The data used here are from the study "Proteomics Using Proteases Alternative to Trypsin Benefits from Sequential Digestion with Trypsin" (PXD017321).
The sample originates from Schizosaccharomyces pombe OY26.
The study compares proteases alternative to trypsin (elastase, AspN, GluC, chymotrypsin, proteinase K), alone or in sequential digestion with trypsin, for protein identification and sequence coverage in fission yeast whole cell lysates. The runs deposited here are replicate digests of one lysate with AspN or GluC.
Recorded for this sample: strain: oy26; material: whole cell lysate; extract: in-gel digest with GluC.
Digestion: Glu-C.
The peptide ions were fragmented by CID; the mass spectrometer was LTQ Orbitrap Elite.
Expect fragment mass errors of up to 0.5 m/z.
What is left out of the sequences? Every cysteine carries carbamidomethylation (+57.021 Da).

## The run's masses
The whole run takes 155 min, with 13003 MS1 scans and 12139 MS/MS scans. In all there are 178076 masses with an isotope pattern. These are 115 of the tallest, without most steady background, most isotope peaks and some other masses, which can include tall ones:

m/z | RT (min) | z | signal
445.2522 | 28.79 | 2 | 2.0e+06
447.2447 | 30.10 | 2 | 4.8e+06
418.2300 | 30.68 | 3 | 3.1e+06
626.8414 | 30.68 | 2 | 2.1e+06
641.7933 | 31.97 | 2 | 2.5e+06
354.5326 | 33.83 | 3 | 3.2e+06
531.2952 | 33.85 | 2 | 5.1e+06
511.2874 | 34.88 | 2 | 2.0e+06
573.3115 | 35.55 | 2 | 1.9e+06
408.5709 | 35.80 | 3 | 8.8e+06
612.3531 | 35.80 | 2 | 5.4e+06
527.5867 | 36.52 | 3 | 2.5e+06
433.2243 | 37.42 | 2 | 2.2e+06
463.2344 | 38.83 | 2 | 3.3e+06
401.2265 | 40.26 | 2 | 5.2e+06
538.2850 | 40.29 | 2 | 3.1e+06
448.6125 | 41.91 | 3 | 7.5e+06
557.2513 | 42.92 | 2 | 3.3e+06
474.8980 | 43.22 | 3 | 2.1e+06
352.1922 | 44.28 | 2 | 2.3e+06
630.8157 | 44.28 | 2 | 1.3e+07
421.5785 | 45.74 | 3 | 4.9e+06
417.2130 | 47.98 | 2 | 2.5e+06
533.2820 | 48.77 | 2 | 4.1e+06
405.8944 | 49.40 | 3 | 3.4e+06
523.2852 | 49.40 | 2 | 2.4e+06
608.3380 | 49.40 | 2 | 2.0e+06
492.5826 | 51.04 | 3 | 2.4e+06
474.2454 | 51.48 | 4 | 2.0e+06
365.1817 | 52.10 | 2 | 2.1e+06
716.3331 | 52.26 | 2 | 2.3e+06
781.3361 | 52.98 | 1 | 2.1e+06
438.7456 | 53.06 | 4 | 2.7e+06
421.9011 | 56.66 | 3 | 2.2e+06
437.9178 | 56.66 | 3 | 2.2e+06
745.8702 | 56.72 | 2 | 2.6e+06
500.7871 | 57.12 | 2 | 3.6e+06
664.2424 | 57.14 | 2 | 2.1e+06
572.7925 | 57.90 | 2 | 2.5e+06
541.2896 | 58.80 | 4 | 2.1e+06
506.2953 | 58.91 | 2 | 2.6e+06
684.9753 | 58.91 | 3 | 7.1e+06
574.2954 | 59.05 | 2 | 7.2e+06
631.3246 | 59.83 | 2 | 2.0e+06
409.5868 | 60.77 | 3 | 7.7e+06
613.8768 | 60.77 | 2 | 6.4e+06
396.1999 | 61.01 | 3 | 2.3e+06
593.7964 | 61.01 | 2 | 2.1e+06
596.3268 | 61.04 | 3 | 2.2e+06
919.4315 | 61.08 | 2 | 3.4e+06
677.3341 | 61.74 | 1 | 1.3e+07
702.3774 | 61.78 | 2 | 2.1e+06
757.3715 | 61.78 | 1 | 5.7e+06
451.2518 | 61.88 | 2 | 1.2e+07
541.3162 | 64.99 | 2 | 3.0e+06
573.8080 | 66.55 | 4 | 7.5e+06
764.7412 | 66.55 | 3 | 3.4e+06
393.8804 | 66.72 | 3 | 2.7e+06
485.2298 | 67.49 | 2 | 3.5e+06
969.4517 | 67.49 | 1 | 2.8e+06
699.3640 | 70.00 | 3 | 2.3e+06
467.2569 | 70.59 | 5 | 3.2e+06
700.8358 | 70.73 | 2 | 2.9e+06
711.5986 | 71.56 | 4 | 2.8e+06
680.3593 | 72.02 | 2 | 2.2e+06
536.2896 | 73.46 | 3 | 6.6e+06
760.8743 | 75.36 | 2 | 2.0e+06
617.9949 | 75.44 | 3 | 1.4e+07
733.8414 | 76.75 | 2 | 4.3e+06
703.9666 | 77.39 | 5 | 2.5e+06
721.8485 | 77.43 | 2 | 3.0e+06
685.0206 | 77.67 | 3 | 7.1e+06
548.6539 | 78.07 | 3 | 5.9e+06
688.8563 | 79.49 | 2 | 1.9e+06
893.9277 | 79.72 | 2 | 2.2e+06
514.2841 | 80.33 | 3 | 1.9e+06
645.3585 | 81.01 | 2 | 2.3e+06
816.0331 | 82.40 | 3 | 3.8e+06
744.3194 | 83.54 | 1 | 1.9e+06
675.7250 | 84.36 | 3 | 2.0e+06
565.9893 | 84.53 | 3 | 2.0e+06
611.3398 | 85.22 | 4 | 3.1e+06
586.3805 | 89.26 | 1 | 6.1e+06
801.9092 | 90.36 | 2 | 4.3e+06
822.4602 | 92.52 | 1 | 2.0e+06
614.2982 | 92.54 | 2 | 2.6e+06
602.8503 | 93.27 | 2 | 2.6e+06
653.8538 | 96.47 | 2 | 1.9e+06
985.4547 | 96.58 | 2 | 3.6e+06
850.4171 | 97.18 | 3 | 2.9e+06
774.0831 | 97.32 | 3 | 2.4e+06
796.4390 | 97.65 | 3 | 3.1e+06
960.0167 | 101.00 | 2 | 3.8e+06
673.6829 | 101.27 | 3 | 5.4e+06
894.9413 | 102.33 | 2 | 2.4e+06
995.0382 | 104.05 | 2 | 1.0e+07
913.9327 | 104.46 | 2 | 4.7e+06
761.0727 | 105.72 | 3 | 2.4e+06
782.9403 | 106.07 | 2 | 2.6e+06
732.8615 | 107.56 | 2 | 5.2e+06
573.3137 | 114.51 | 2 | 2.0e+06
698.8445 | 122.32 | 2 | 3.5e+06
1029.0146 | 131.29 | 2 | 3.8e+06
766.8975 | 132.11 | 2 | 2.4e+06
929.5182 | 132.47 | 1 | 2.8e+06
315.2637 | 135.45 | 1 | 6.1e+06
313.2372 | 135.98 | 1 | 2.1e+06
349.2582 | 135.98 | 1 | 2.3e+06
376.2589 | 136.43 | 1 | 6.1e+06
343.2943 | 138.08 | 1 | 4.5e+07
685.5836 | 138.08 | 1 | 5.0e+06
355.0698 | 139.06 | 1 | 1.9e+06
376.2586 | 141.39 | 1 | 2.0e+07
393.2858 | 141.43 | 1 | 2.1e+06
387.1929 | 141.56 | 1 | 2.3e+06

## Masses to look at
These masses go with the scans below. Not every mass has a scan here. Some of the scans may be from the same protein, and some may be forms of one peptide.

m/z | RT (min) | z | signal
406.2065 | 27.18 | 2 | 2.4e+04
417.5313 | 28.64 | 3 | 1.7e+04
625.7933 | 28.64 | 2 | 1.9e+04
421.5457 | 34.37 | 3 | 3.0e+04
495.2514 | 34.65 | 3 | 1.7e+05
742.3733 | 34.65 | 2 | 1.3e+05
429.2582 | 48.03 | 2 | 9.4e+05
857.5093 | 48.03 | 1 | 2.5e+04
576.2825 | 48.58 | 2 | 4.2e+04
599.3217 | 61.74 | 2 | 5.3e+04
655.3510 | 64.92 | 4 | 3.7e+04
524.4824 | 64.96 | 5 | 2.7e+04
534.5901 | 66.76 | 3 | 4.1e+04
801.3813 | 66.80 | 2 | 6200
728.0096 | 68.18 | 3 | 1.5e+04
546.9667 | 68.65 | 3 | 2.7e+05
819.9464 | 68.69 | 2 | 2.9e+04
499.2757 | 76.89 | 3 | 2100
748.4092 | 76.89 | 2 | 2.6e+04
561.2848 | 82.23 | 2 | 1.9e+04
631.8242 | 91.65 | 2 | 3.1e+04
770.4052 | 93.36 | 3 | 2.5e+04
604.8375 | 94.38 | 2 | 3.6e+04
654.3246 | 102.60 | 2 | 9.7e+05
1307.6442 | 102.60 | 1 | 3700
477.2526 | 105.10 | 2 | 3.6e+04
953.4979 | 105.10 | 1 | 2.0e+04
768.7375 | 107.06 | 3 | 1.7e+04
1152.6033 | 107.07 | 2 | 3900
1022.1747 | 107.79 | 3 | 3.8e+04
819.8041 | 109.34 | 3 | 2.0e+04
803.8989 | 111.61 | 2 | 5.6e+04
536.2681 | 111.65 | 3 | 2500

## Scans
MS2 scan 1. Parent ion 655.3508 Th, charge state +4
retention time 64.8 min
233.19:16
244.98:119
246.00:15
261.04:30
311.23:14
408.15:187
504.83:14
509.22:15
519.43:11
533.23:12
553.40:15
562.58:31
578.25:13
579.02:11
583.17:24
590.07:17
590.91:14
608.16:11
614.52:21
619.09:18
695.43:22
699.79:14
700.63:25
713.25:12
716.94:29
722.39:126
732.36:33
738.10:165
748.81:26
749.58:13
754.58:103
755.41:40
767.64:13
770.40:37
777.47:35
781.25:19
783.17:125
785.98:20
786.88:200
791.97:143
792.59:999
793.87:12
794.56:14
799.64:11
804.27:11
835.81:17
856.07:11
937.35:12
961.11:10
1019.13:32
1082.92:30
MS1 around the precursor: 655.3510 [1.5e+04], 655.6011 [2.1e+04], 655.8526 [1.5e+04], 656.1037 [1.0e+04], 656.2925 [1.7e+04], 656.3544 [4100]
Peak labels:
- 244.98: y2
- 408.15: y3
- 562.58: b10^2
- 722.39: y6
- 738.10: b20^3
- 748.81: y13^2
- 792.59: b21^3
- 1082.92: y19^2
Peptide: LPKDANKLKDFKAKLGEGEQYPE
Assignment confidence: 99%

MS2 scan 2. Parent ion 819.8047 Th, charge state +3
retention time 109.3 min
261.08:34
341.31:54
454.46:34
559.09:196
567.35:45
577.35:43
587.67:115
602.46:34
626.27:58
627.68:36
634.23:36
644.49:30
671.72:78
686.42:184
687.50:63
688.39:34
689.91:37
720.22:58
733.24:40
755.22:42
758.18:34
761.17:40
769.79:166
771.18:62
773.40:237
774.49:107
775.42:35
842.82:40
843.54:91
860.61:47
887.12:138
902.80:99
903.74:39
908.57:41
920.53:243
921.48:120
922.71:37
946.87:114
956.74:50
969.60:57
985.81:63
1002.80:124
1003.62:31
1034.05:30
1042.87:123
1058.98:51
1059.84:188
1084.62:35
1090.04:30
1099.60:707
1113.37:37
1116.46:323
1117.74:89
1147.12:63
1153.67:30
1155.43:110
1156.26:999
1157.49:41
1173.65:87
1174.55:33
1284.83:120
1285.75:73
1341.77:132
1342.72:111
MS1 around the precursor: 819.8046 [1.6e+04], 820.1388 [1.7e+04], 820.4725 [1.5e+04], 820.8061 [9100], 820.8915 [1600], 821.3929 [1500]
Peak labels:
- 261.08: y2
- 341.31: b3
- 559.09: y10^2
- 567.35: b5
- 577.35: b11-H2O^2
- 587.67: y11^2
- 686.42: y6
- 769.79: b15^2
- 773.40: y7
- 774.49: y7 isotope
- 902.80: y17^2
- 920.53: y8
- 921.48: y8 isotope
- 1002.80: y19^2
- 1042.87: b20^2
- 1084.62: b10
- 1099.60: b21^2 or y10-NH3
- 1116.46: y10
- 1153.67: b11-H2O
- 1155.43: b22^2
- 1173.65: y11
- 1174.55: y11 isotope
- 1284.83: b12
- 1285.75: b12 isotope
- 1341.77: b13
- 1342.72: b13 isotope
Peptide: NLILLSSQSKSLGPVFSPKSLLE
Assignment confidence: 99%

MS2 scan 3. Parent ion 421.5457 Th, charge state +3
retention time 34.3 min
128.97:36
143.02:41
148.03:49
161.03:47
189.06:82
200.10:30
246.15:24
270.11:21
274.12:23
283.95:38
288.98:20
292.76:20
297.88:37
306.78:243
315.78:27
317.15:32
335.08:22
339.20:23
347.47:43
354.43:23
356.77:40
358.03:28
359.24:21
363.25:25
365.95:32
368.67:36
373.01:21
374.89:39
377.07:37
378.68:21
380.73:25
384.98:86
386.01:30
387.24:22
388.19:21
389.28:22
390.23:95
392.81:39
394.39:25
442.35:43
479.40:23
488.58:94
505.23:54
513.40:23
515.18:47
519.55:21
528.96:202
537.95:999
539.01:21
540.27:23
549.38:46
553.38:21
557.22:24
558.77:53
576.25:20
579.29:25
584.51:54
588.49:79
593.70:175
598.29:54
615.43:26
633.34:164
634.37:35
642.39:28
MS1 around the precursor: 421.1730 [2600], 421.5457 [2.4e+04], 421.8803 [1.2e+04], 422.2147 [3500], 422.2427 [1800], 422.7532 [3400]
Peak labels: no assignments
Peptide: no confident match

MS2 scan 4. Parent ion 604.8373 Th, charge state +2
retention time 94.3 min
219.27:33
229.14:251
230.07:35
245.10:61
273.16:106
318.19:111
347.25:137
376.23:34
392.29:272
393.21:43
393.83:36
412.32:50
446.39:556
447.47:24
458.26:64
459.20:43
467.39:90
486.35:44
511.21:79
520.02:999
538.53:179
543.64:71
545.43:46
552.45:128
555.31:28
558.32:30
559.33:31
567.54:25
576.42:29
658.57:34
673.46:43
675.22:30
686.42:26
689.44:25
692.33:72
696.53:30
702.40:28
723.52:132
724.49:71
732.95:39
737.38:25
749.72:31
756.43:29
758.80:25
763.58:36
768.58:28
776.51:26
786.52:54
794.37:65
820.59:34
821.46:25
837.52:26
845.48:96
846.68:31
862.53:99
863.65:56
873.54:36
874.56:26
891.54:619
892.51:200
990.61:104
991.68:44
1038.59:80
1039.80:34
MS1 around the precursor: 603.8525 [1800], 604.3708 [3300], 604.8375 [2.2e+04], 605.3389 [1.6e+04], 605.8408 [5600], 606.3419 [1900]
Peak labels:
- 219.27: y2
- 318.19: b3
- 347.25: y3
- 446.39: y4
- 447.47: y4 isotope
- 486.35: b5
- 520.02: y9^2
- 552.45: b10^2
- 576.42: y10^2
- 723.52: y6
- 724.49: y6 isotope
- 776.51: y7-H2O
- 845.48: b8-NH3
- 846.68: b8-NH3 isotope
- 862.53: b8
- 863.65: b8 isotope
- 873.54: y8-H2O
- 891.54: y8
- 892.51: y8 isotope
- 990.61: b9
- 991.68: b9 isotope
- 1038.59: y9
Peptide: GIFPANYVKLS
Assignment confidence: 99%

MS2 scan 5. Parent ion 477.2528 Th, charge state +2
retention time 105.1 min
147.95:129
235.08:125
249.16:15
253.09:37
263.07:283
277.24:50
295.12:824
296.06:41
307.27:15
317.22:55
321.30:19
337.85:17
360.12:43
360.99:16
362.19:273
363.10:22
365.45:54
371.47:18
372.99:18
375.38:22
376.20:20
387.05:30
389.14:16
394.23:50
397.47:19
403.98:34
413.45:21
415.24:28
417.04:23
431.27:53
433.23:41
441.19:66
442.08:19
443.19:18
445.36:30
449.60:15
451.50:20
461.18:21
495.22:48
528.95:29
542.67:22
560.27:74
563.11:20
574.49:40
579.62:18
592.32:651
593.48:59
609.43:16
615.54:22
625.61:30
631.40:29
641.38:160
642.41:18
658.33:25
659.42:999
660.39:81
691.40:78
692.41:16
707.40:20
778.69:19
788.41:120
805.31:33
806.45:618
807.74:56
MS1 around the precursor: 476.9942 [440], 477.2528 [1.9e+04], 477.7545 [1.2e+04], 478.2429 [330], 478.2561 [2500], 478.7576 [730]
Peak labels:
- 147.95: y1
- 235.08: a2
- 263.07: b2
- 295.12: y2
- 362.19: b3
- 363.10: b3 isotope
- 394.23: y3
- 431.27: a4
- 441.19: b4-H2O
- 442.08: b4-H2O isotope
- 495.22: y4
- 560.27: b5
- 592.32: y5
- 593.48: y5 isotope
- 631.40: a6
- 641.38: b6-H2O
- 642.41: b6-H2O isotope
- 659.42: b6
- 660.39: b6 isotope
- 691.40: y6
- 692.41: y6 isotope
- 788.41: b7-H2O
- 806.45: b7
Peptide: VYVPTVFE
Assignment confidence: 99%

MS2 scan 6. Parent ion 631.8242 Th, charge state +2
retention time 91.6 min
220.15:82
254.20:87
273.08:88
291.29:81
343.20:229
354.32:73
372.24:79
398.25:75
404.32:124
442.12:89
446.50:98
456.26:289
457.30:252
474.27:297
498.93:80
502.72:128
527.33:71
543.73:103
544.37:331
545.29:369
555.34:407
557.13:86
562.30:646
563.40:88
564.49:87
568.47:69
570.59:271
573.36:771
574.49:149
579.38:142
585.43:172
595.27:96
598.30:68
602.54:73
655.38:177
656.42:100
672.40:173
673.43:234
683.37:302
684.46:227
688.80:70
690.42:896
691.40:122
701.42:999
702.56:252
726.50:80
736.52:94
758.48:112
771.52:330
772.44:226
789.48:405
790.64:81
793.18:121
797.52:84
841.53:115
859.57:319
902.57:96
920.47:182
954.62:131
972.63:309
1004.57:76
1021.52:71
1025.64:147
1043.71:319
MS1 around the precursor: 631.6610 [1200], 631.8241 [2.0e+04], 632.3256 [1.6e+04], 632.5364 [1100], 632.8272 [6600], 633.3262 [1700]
Peak labels:
- 220.15: y2
- 291.29: y3
- 343.20: b4
- 404.32: y4
- 456.26: b5-H2O
- 474.27: b5
- 555.34: b6-H2O
- 562.30: y6
- 563.40: y6 isotope
- 573.36: b6
- 574.49: b6 isotope
- 672.40: y7-H2O
- 673.43: a7 or y7-NH3
- 683.37: b7-H2O
- 690.42: y7
- 691.40: y7 isotope
- 701.42: b7
- 702.56: b7 isotope
- 758.48: b8
- 789.48: y8
- 790.64: y8 isotope
- 841.53: b9-H2O
- 859.57: b9
- 920.47: y9
- 954.62: b10-H2O
- 972.63: b10
- 1004.57: y10-NH3
- 1021.52: y10
- 1025.64: b11-H2O
- 1043.71: b11
Peptide: AGLTMVQGTLANS
Assignment confidence: 99%

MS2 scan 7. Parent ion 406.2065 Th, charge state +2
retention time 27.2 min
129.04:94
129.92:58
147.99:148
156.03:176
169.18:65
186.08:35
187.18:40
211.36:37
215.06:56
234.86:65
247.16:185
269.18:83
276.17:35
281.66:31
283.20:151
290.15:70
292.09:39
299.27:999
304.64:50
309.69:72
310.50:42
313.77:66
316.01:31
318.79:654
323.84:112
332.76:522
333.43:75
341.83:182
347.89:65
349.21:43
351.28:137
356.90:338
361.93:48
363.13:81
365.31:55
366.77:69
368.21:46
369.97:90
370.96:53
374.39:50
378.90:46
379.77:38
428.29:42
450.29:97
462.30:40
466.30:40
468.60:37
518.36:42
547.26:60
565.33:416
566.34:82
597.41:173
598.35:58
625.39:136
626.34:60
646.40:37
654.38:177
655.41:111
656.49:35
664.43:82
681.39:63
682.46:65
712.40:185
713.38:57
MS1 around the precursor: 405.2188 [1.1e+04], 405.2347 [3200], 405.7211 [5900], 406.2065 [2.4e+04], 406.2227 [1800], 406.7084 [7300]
Peak labels:
- 147.99: y1
- 187.18: a2
- 215.06: b2
- 247.16: y2
- 283.20: b5^2
- 299.27: y5^2
- 332.76: b6^2
- 356.90: y6^2
- 428.29: b4
- 547.26: b5-H2O
- 565.33: b5
- 566.34: b5 isotope
- 597.41: y5
- 598.35: y5 isotope
- 646.40: b6-H2O
- 664.43: b6
- 712.40: y6
- 713.38: y6 isotope
Peptide: VDGRHVE
Assignment confidence: 80%
Runners-up: none of these, 20%

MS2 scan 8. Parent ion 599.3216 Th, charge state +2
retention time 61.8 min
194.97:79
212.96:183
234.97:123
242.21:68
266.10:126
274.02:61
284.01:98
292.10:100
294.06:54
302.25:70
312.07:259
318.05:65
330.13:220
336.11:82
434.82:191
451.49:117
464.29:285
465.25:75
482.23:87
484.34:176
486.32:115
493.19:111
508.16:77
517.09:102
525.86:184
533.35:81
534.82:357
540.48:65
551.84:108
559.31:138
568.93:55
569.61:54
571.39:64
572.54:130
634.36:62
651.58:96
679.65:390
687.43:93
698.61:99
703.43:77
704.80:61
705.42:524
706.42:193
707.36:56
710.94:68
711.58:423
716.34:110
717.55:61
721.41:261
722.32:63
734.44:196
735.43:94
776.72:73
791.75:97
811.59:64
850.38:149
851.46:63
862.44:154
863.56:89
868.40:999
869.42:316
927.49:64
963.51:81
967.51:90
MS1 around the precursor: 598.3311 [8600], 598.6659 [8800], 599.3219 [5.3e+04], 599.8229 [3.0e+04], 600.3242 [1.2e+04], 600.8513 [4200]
Peak labels:
- 212.96: b2-H2O
- 234.97: y2
- 312.07: b3-H2O
- 318.05: y3-H2O
- 330.13: b3
- 336.11: y3
- 434.82: y7^2
- 464.29: y4
- 484.34: y8^2
- 493.19: b4
- 525.86: b9^2 or y9-H2O^2
- 534.82: y9^2
- 559.31: y5-H2O
- 705.42: y6
- 706.42: y6 isotope
- 716.34: b6-H2O
- 734.44: b6
- 735.43: b6 isotope
- 862.44: b7
- 863.56: b7 isotope
- 868.40: y7
- 869.42: y7 isotope
- 963.51: b8
- 967.51: y8
Peptide: (+42.01)-STVYKLKTSE
Assignment confidence: 99%

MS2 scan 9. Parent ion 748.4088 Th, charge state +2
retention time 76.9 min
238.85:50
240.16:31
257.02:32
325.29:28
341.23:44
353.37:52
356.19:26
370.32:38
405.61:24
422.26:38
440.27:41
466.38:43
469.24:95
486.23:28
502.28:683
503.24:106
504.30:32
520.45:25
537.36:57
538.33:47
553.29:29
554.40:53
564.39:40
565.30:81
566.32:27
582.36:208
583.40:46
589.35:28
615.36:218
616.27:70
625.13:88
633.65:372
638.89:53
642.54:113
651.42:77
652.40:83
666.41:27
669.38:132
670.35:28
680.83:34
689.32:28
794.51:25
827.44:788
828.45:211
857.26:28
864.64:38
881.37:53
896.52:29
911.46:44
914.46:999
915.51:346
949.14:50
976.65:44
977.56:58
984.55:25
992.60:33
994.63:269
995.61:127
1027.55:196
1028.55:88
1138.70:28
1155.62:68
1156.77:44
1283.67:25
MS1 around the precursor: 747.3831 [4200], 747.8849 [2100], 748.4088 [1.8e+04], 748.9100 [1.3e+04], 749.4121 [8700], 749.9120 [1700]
Peak labels:
- 341.23: b3
- 469.24: b4
- 502.28: y4
- 503.24: y4 isotope
- 554.40: a5
- 564.39: b5-H2O
- 565.30: b5-NH3
- 566.32: b5-NH3 isotope
- 582.36: b5
- 583.40: b5 isotope
- 615.36: y5
- 616.27: y5 isotope
- 642.54: y11^2
- 651.42: b6-H2O
- 652.40: b6-NH3
- 669.38: b6
- 670.35: b6 isotope
- 827.44: y7
- 828.45: y7 isotope
- 881.37: b8
- 896.52: y8-H2O
- 914.46: y8
- 915.51: y8 isotope
- 976.65: b9-H2O
- 977.56: b9-NH3
- 994.63: b9
- 995.61: b9 isotope
- 1027.55: y9
- 1028.55: y9 isotope
- 1155.62: y10
- 1156.77: y10 isotope
- 1283.67: y11
Peptide: LVQQISPDLPRTE
Assignment confidence: 99%

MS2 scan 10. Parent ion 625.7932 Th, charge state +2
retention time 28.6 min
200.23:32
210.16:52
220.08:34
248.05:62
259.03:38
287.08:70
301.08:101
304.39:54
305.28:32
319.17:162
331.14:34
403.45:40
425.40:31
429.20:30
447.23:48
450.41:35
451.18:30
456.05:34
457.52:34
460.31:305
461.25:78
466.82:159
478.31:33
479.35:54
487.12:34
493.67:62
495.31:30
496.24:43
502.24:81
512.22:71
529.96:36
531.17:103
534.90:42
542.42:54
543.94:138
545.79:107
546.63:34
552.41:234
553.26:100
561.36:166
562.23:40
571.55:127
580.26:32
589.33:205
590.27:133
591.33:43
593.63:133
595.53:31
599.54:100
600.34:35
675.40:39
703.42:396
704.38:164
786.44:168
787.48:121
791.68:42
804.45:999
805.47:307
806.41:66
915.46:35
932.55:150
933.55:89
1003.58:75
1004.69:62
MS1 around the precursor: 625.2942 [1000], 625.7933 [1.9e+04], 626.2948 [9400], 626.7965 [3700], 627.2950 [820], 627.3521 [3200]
Peak labels:
- 220.08: a2
- 248.05: b2
- 301.08: b3-H2O
- 319.17: b3
- 429.20: b4-H2O
- 447.23: b4
- 460.31: y4
- 461.25: y4 isotope
- 466.82: y8^2
- 502.24: y9^2
- 545.79: y10^2
- 552.41: b10^2
- 589.33: y5
- 703.42: y6
- 704.38: y6 isotope
- 786.44: y7-H2O
- 804.45: y7
- 805.47: y7 isotope
- 915.46: y8-NH3
- 932.55: y8
- 933.55: y8 isotope
- 1003.58: y9
Peptide: CSAKTNEGVRE
Assignment confidence: 99%

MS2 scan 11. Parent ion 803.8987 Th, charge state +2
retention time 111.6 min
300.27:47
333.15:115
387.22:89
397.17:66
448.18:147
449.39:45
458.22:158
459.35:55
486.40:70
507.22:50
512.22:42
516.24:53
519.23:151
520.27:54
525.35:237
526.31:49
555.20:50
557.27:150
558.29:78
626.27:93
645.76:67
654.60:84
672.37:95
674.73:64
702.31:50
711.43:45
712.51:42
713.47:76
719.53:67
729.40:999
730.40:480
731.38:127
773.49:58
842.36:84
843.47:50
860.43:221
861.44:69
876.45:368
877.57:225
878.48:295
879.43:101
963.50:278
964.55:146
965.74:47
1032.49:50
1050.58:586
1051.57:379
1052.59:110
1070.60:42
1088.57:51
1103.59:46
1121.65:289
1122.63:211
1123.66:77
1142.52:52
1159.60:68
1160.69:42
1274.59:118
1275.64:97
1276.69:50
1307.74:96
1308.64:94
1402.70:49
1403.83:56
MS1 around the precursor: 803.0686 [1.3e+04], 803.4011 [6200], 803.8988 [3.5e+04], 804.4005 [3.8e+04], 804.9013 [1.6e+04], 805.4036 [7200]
Peak labels:
- 300.27: b3
- 333.15: y2
- 448.18: y3
- 458.22: a4
- 519.23: y4
- 520.27: y4 isotope
- 557.27: b5
- 626.27: b6-H2O
- 654.60: y11^2
- 711.43: y6-H2O
- 713.47: b7-H2O
- 729.40: y6
- 730.40: y6 isotope
- 731.38: b7
- 860.43: b8-H2O
- 861.44: b8-H2O isotope
- 876.45: y7
- 877.57: y7 isotope
- 878.48: b8
- 879.43: b8 isotope
- 963.50: y8
- 964.55: y8 isotope
- 1032.49: y9-H2O
- 1050.58: y9
- 1051.57: y9 isotope
- 1070.60: b10-H2O
- 1088.57: b10
- 1103.59: y10-H2O
- 1121.65: y10
- 1122.63: y10 isotope
- 1142.52: b11-NH3
- 1159.60: b11
- 1160.69: b11 isotope
- 1274.59: b12
- 1275.64: b12 isotope
- 1307.74: y11
- 1308.64: y11 isotope
- 1402.70: b13
Peptide: VAEWASSFPLADKW
Assignment confidence: 99%

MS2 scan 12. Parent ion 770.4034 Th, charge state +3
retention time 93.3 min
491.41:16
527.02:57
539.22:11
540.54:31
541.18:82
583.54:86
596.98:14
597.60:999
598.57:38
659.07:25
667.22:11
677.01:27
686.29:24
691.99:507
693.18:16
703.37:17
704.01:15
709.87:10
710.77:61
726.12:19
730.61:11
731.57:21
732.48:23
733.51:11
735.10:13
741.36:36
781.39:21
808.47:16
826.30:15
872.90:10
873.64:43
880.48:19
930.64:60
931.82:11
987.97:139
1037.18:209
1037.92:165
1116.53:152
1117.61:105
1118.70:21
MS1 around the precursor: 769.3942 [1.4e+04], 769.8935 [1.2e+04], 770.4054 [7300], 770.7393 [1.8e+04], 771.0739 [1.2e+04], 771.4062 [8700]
Peak labels:
- 541.18: b9^2
- 597.60: b10^2
- 691.99: b18^3
- 710.77: b12^2
- 930.64: b16^2
- 987.97: b17^2
- 1037.18: b18^2
- 1116.53: y10
- 1117.61: y10 isotope
Peptide: RQVRAQQNVIPEDPLDNVFA
Assignment confidence: 90%

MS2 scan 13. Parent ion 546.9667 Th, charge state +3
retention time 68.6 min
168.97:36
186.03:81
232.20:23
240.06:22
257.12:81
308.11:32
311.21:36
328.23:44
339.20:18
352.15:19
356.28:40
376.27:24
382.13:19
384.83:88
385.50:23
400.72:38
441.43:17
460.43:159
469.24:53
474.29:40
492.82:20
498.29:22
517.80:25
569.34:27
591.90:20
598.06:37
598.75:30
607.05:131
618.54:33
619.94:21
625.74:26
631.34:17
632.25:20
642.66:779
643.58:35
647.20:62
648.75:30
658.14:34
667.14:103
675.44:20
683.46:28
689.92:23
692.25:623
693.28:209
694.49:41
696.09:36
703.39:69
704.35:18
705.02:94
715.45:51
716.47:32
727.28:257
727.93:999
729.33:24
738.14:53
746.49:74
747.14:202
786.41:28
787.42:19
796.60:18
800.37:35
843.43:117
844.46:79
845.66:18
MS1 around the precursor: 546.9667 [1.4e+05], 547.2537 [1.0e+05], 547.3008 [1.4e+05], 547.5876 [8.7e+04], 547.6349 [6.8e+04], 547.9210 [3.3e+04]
Peak labels:
- 186.03: b2
- 240.06: b3-NH3
- 257.12: b3
- 356.28: b4
- 460.43: b13^3
- 607.05: y10^2
- 642.66: y11^2
- 683.46: b7
- 689.92: b13^2
- 692.25: y12^2
- 715.45: y5
- 727.28: y13^2
- 746.49: b14^2
- 786.41: y6
- 843.43: y7
- 844.46: y7 isotope
Peptide: GQAVAQKIGAYKYLE
Assignment confidence: 99%

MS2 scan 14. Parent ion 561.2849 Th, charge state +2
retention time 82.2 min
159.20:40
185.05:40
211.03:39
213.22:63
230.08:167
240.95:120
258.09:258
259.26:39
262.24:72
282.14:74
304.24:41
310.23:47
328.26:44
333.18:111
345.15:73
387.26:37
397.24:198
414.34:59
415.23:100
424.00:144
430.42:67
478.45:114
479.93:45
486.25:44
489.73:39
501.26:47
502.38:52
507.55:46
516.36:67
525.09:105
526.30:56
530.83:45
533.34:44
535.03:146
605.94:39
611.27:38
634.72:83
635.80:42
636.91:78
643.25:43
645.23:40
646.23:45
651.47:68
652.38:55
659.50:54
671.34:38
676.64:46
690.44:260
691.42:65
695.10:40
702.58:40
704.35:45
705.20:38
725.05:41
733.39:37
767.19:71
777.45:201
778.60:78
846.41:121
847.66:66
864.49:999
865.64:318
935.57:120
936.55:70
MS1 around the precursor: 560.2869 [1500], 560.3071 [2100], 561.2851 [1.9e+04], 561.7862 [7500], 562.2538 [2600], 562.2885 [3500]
Peak labels:
- 230.08: a2
- 258.09: b2
- 262.24: y2
- 333.18: y3
- 345.15: b3
- 415.23: b4-NH3
- 424.00: y8-H2O^2
- 690.44: y6
- 691.42: y6 isotope
- 777.45: y7
- 778.60: y7 isotope
- 846.41: y8-H2O
- 864.49: y8
- 865.64: y8 isotope
- 935.57: y9
- 936.55: y9 isotope
Peptide: WASSFPLADK
Assignment confidence: 99%

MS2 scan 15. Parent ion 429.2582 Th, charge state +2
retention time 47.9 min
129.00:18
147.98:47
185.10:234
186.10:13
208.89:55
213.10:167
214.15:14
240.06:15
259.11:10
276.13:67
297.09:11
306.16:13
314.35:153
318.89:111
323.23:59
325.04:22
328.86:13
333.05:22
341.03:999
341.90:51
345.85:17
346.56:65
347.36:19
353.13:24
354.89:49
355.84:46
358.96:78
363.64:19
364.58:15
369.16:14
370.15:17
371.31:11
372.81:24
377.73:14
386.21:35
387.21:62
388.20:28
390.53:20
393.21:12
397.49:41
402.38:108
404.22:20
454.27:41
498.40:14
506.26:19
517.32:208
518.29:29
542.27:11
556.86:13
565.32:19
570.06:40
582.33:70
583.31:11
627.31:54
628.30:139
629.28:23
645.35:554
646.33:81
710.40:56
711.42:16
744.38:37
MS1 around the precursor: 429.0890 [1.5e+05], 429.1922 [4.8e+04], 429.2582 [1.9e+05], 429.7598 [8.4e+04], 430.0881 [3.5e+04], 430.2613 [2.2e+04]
Peak labels:
- 147.98: y1
- 185.10: a2
- 213.10: b2
- 276.13: y2
- 314.35: y5-H2O^2
- 323.23: b3-H2O
- 341.03: b3
- 372.81: y6^2
- 386.21: y3-H2O
- 387.21: y3-NH3
- 404.22: y3
- 454.27: b4
- 517.32: y4
- 518.29: y4 isotope
- 582.33: b5
- 583.31: b5 isotope
- 627.31: y5-H2O
- 628.30: y5-NH3
- 629.28: y5-NH3 isotope
- 645.35: y5
- 646.33: y5 isotope
- 710.40: b6
- 711.42: b6 isotope
- 744.38: y6
Peptide: LVQLQKE
Assignment confidence: 99%

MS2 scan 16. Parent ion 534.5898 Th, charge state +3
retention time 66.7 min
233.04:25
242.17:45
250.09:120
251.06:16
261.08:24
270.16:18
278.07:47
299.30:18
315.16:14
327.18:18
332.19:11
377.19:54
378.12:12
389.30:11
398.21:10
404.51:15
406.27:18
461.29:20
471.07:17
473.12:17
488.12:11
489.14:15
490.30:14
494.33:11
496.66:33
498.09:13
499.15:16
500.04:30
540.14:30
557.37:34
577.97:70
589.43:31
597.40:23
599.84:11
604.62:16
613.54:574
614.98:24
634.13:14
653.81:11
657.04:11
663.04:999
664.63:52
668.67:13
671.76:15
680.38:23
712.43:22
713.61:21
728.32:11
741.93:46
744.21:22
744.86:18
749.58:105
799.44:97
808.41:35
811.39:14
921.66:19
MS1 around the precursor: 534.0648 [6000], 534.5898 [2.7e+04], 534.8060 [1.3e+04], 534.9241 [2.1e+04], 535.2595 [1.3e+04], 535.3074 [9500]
Peak labels:
- 250.09: a2
- 261.08: b2-NH3
- 278.07: b2
- 377.19: b3
- 378.12: b3 isotope
- 540.14: y4
- 577.97: y10^2
- 597.40: y5
- 613.54: y11^2
- 663.04: y12^2
- 712.43: y6
Peptide: NYVADVEVDGRHVE
Assignment confidence: 99%

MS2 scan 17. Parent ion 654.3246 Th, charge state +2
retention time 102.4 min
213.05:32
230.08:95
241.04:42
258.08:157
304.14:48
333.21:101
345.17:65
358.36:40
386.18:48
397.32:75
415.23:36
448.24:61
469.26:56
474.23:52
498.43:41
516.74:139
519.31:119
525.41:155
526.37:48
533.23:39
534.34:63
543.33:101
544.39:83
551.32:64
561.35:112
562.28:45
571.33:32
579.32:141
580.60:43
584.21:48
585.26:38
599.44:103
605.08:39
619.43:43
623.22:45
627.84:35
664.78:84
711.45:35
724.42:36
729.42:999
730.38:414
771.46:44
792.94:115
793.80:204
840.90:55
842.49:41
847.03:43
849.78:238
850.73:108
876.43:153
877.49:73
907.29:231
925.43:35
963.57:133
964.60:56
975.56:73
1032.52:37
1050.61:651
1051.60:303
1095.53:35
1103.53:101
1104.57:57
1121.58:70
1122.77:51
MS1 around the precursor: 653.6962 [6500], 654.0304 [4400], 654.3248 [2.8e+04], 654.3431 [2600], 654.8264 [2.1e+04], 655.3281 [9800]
Relative to scan 14, the neutral mass is about 186.08 Da heavier. Shared peaks include scan 14's b2 and b3. Shifted by that mass: that scan's y2 to 448.24 (y3 here), y3 to 519.31 (y4 here), y6 to 876.43 (y7 here), y7 to 963.57 (y8 here), y8 to 1050.61 (y9 here).
Peak labels:
- 230.08: a2
- 258.08: b2
- 333.21: y2
- 345.17: b3
- 448.24: y3
- 516.74: y9-H2O^2
- 519.31: y4
- 551.32: a5
- 561.35: y10^2 or b5-H2O
- 579.32: b5
- 711.45: y6-H2O
- 729.42: y6
- 730.38: y6 isotope
- 771.46: b7-H2O
- 842.49: b8-H2O
- 876.43: y7
- 877.49: y7 isotope
- 963.57: y8
- 964.60: y8 isotope
- 975.56: b9
- 1032.52: y9-H2O
- 1050.61: y9
- 1051.60: y9 isotope
- 1103.53: b10
- 1121.58: y10
- 1122.77: y10 isotope
Peptide: WASSFPLADKW
Assignment confidence: 99%

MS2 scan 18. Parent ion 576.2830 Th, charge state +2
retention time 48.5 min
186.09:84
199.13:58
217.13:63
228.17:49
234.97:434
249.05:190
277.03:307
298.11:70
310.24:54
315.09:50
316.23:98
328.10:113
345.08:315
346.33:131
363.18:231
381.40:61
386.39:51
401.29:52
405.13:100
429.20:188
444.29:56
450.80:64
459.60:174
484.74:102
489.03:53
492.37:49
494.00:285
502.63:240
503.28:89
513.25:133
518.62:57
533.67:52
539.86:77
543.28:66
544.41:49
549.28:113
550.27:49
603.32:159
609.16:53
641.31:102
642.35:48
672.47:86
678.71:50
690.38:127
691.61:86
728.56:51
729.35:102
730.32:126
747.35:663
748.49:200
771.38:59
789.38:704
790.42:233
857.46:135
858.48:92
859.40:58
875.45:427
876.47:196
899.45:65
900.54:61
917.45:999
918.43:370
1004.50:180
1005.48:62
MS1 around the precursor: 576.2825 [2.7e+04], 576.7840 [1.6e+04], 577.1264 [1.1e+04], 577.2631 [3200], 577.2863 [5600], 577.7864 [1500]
Peak labels:
- 217.13: y2-H2O
- 234.97: y2
- 249.05: a2
- 277.03: b2
- 363.18: y3
- 405.13: b3
- 444.29: y4-H2O
- 549.28: y5
- 550.27: y5 isotope
- 603.32: b5
- 690.38: b6
- 729.35: y7-H2O
- 730.32: y7-NH3
- 747.35: y7
- 748.49: y7 isotope
- 771.38: b7-H2O
- 789.38: b7
- 790.42: b7 isotope
- 857.46: y8-H2O
- 858.48: y8-H2O isotope
- 875.45: y8
- 876.47: y8 isotope
- 899.45: b8-H2O
- 917.45: b8
- 918.43: b8 isotope
- 1004.50: y9 or b9
Peptide: FEKPTSVQSE
Assignment confidence: 99%

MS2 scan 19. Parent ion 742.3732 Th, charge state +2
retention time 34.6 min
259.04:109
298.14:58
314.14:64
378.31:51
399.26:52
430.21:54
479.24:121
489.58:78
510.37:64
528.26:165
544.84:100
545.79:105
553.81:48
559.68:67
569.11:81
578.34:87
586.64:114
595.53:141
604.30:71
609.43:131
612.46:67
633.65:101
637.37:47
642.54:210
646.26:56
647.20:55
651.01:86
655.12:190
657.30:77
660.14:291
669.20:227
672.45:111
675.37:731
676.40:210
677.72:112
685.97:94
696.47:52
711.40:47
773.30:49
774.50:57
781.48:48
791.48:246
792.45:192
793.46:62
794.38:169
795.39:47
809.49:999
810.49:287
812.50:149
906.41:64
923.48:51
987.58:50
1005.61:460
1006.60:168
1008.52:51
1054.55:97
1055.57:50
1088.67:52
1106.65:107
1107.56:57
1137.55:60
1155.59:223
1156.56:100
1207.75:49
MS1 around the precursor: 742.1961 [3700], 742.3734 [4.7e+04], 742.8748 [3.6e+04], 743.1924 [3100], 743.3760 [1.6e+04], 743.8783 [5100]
Peak labels:
- 378.31: y3
- 430.21: b4
- 479.24: y4
- 578.34: y5
- 642.54: y11^2
- 657.30: y6-H2O
- 672.45: b6
- 675.37: y6
- 676.40: y6 isotope
- 685.97: y12^2
- 781.48: a7
- 791.48: b7-H2O
- 794.38: y7-H2O
- 795.39: y7-H2O isotope
- 809.49: b7
- 810.49: b7 isotope
- 812.50: y7
- 906.41: b8
- 923.48: y8-NH3
- 987.58: b9-H2O
- 1005.61: b9
- 1006.60: b9 isotope
- 1054.55: y9
- 1055.57: y9 isotope
- 1088.67: b10-H2O
- 1106.65: b10
- 1107.56: b10 isotope
- 1137.55: y10-H2O
- 1155.59: y10
- 1156.56: y10 isotope
- 1207.75: b11
Peptide: LSKTNQHPVTTEE
Assignment confidence: 99%

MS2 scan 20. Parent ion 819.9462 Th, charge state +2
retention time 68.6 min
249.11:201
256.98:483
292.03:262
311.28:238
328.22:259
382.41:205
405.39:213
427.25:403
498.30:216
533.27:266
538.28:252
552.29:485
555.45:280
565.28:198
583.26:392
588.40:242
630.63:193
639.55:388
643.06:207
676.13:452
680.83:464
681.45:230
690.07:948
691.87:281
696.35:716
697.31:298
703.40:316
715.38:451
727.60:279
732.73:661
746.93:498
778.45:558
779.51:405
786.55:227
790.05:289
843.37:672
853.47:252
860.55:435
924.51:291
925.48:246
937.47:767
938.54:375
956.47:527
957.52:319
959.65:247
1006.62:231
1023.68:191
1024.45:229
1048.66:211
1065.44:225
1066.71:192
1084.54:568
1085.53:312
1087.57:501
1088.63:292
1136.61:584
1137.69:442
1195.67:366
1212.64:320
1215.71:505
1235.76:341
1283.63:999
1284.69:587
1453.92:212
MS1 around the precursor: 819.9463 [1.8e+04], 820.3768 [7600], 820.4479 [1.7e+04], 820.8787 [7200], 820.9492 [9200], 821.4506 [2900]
The same neutral mass as scan 13, in a different charge state and at about the same time. The peaks in common include scan 13's b3, b13^2, y5, y6, y7, y12^2 and y13^2.
Peak labels:
- 256.98: b3
- 328.22: a4
- 427.25: b5
- 538.28: b6-NH3
- 552.29: y4
- 555.45: b6
- 690.07: b13^2
- 691.87: y12^2
- 715.38: y5
- 727.60: y13^2
- 778.45: b8-H2O
- 786.55: y6
- 843.37: y7
- 853.47: b9
- 924.51: b10
- 956.47: y8
- 957.52: y8 isotope
- 1084.54: y9
- 1085.53: y9 isotope
- 1087.57: b11
- 1088.63: b11 isotope
- 1212.64: y10
- 1215.71: b12
- 1283.63: y11
- 1284.69: y11 isotope
- 1453.92: y13
Peptide: GQAVAQKIGAYKYLE
Assignment confidence: 99%

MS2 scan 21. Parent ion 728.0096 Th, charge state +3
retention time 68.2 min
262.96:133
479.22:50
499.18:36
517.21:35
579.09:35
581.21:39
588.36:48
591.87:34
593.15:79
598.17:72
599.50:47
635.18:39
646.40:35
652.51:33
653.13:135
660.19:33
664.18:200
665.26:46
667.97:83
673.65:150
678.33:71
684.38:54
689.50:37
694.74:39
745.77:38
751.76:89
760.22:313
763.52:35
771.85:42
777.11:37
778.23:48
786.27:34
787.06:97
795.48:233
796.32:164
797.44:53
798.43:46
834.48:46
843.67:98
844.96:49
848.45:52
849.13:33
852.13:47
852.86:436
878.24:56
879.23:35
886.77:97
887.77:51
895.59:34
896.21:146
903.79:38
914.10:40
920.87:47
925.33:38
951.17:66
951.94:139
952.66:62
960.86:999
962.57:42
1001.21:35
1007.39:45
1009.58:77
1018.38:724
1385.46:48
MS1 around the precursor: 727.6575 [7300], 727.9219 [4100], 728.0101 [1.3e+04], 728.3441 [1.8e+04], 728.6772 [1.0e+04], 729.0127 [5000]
Peak labels:
- 262.96: y2
- 479.22: y4
- 499.18: b4
- 588.36: b10^2
- 593.15: y5
- 653.13: b11^2
- 664.18: y6
- 665.26: y6 isotope
- 684.38: b6
- 760.22: b13^2
- 787.06: b14-NH3^2
- 795.48: b14^2
- 843.67: b15-H2O^2
- 852.86: b15^2
- 878.24: y8
- 879.23: y8 isotope
- 886.77: b16-H2O^2
- 896.21: b16^2
- 951.94: b17-NH3^2 or b17-H2O^2
- 960.86: b17^2
- 1007.39: y9
- 1018.38: b18^2 or y18-H2O^2
- 1385.46: y12
Peptide: KEKINAINTYEDVANSEDE
Assignment confidence: 99%

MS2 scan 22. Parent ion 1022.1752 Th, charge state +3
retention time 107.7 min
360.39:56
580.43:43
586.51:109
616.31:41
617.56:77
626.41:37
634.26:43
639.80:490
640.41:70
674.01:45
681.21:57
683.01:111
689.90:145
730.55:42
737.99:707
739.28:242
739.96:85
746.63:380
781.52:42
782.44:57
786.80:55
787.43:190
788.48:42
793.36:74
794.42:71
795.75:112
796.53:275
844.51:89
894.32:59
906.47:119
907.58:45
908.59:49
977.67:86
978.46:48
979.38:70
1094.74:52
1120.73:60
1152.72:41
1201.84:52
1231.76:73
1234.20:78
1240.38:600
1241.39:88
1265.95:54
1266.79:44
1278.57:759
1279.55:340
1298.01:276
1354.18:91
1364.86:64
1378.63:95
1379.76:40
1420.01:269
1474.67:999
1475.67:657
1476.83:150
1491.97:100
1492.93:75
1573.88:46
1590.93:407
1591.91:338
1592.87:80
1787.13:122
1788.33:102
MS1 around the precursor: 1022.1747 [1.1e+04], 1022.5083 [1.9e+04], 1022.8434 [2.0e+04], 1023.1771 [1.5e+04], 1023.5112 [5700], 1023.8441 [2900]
Peak labels:
- 586.51: b5
- 639.80: y11^2
- 737.99: y13^2
- 746.63: b12^2
- 795.75: b13^2
- 894.32: b15^2
- 979.38: y8
- 1201.84: b21^2
- 1240.38: y21^2
- 1278.57: y11
- 1279.55: y11 isotope
- 1298.01: y22^2
- 1354.18: y23^2
- 1378.63: b11
- 1379.76: b11 isotope
- 1420.01: y24^2
- 1474.67: y13
- 1475.67: y13 isotope
- 1491.97: b12
- 1492.93: b12 isotope
- 1590.93: b13
- 1591.91: b13 isotope
- 1787.13: b15
Peptide: LIMLDPYYRVNLVPVPSDSQTSQHYE
Assignment confidence: 99%

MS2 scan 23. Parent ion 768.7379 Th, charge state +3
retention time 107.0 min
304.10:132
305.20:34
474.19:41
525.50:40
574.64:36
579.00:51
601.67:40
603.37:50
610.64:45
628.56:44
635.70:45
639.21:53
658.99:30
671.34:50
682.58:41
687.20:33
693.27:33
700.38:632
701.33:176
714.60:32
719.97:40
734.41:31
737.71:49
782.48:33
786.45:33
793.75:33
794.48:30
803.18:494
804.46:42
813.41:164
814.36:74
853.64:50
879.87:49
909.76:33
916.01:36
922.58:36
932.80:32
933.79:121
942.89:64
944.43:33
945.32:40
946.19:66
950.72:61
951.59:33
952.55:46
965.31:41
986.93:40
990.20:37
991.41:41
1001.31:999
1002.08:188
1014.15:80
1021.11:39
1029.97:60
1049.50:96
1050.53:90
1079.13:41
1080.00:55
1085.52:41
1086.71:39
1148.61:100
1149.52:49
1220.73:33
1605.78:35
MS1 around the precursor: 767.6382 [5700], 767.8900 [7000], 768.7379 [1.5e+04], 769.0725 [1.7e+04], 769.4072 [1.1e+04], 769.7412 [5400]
Peak labels:
- 304.10: y2
- 474.19: y4
- 579.00: y11^2
- 603.37: y5
- 628.56: y12^2
- 700.38: y6
- 701.33: y6 isotope
- 786.45: b8-NH3
- 803.18: b16^2
- 813.41: y7
- 814.36: y7 isotope
- 916.01: b18^2
- 944.43: b19^2
- 1001.31: b20^2
- 1049.50: b10
- 1085.52: y10
- 1148.61: b11
- 1149.52: b11 isotope
Peptide: FVQSGGNLFVVAGSQLPEGIRE
Assignment confidence: 99%

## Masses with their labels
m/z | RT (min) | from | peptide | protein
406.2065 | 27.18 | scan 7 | VDGRHVE (uncertain) | rho1, if the peptide is right
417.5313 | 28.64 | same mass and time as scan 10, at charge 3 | CSAKTNEGVRE | rho1
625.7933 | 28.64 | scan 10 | CSAKTNEGVRE | rho1
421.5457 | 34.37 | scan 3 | unknown | -
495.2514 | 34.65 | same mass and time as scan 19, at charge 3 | LSKTNQHPVTTEE | rho1
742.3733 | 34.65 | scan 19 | LSKTNQHPVTTEE | rho1
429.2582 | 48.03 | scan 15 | LVQLQKE | SPAC24C9.12c
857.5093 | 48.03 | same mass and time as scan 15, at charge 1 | LVQLQKE | SPAC24C9.12c
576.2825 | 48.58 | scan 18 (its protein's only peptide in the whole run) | FEKPTSVQSE | dbp9 (rests on one peptide)
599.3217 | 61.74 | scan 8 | (+42.01)-STVYKLKTSE | brx1
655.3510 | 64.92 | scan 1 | LPKDANKLKDFKAKLGEGEQYPE | SPAC24C9.12c
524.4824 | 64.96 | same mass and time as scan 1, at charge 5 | LPKDANKLKDFKAKLGEGEQYPE | SPAC24C9.12c
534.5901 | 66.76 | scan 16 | NYVADVEVDGRHVE | rho1
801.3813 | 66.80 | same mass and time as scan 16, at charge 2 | NYVADVEVDGRHVE | rho1
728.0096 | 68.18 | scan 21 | KEKINAINTYEDVANSEDE | SPBC3B8.09
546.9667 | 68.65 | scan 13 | GQAVAQKIGAYKYLE | rho1
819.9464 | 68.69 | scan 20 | GQAVAQKIGAYKYLE | rho1
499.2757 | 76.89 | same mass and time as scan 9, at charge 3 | LVQQISPDLPRTE | SPBC3B8.09
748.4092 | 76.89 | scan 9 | LVQQISPDLPRTE | SPBC3B8.09
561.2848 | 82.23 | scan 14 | WASSFPLADK | SPAC24C9.12c
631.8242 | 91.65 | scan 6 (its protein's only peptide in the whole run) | AGLTMVQGTLANS | rpa43 (rests on one peptide)
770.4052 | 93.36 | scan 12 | RQVRAQQNVIPEDPLDNVFA | brx1
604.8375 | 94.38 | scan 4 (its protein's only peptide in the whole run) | GIFPANYVKLS | SPAPJ696.02 (rests on one peptide)
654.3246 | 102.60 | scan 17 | WASSFPLADKW | SPAC24C9.12c
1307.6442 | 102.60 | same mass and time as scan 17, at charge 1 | WASSFPLADKW | SPAC24C9.12c
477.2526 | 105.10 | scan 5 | VYVPTVFE | rho1 (or a close relative)
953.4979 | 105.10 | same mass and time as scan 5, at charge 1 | VYVPTVFE | rho1 (or a close relative)
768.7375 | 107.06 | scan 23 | FVQSGGNLFVVAGSQLPEGIRE | wbp1
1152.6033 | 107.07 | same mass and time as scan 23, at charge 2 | FVQSGGNLFVVAGSQLPEGIRE | wbp1
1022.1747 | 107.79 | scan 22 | LIMLDPYYRVNLVPVPSDSQTSQHYE | wbp1
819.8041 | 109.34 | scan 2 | NLILLSSQSKSLGPVFSPKSLLE | wbp1
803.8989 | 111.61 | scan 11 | VAEWASSFPLADKW | SPAC24C9.12c
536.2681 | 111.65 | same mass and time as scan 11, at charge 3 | VAEWASSFPLADKW | SPAC24C9.12c

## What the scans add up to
- Scans 1, 11, 14, 15 and 17: 5 peptides of Probable serine hydroxymethyltransferase, cytosolic (SPAC24C9.12c, O13972). These scans cover residues 424-467 of its 467 residues.
- Scans 2, 22 and 23: 3 peptides of Dolichyl-diphosphooligosaccharide--protein glycosyltransferase subunit wbp1 (wbp1, O59866). These scans cover residues 71-115 and 325-350 of its 437 residues.
- Scans 5, 10, 13, 16, 19 and 20: 5 peptides of GTP-binding protein rho1 (rho1, Q09914). These scans cover residues 34-55 and 132-170 of its 202 residues. 1 of the peptides could also come from a close relative. Scan 7 may belong here too.
- Scans 8 and 12: 2 peptides of Ribosome biogenesis protein brx1 (brx1, Q9HGL6). These scans cover residues 2-11 and 276-295 of its 295 residues.
- Scans 9 and 21: 2 peptides of Uncharacterized protein C3B8.09 (SPBC3B8.09, Q1MTS0). These scans cover residues 25-43 and 192-204 of its 597 residues.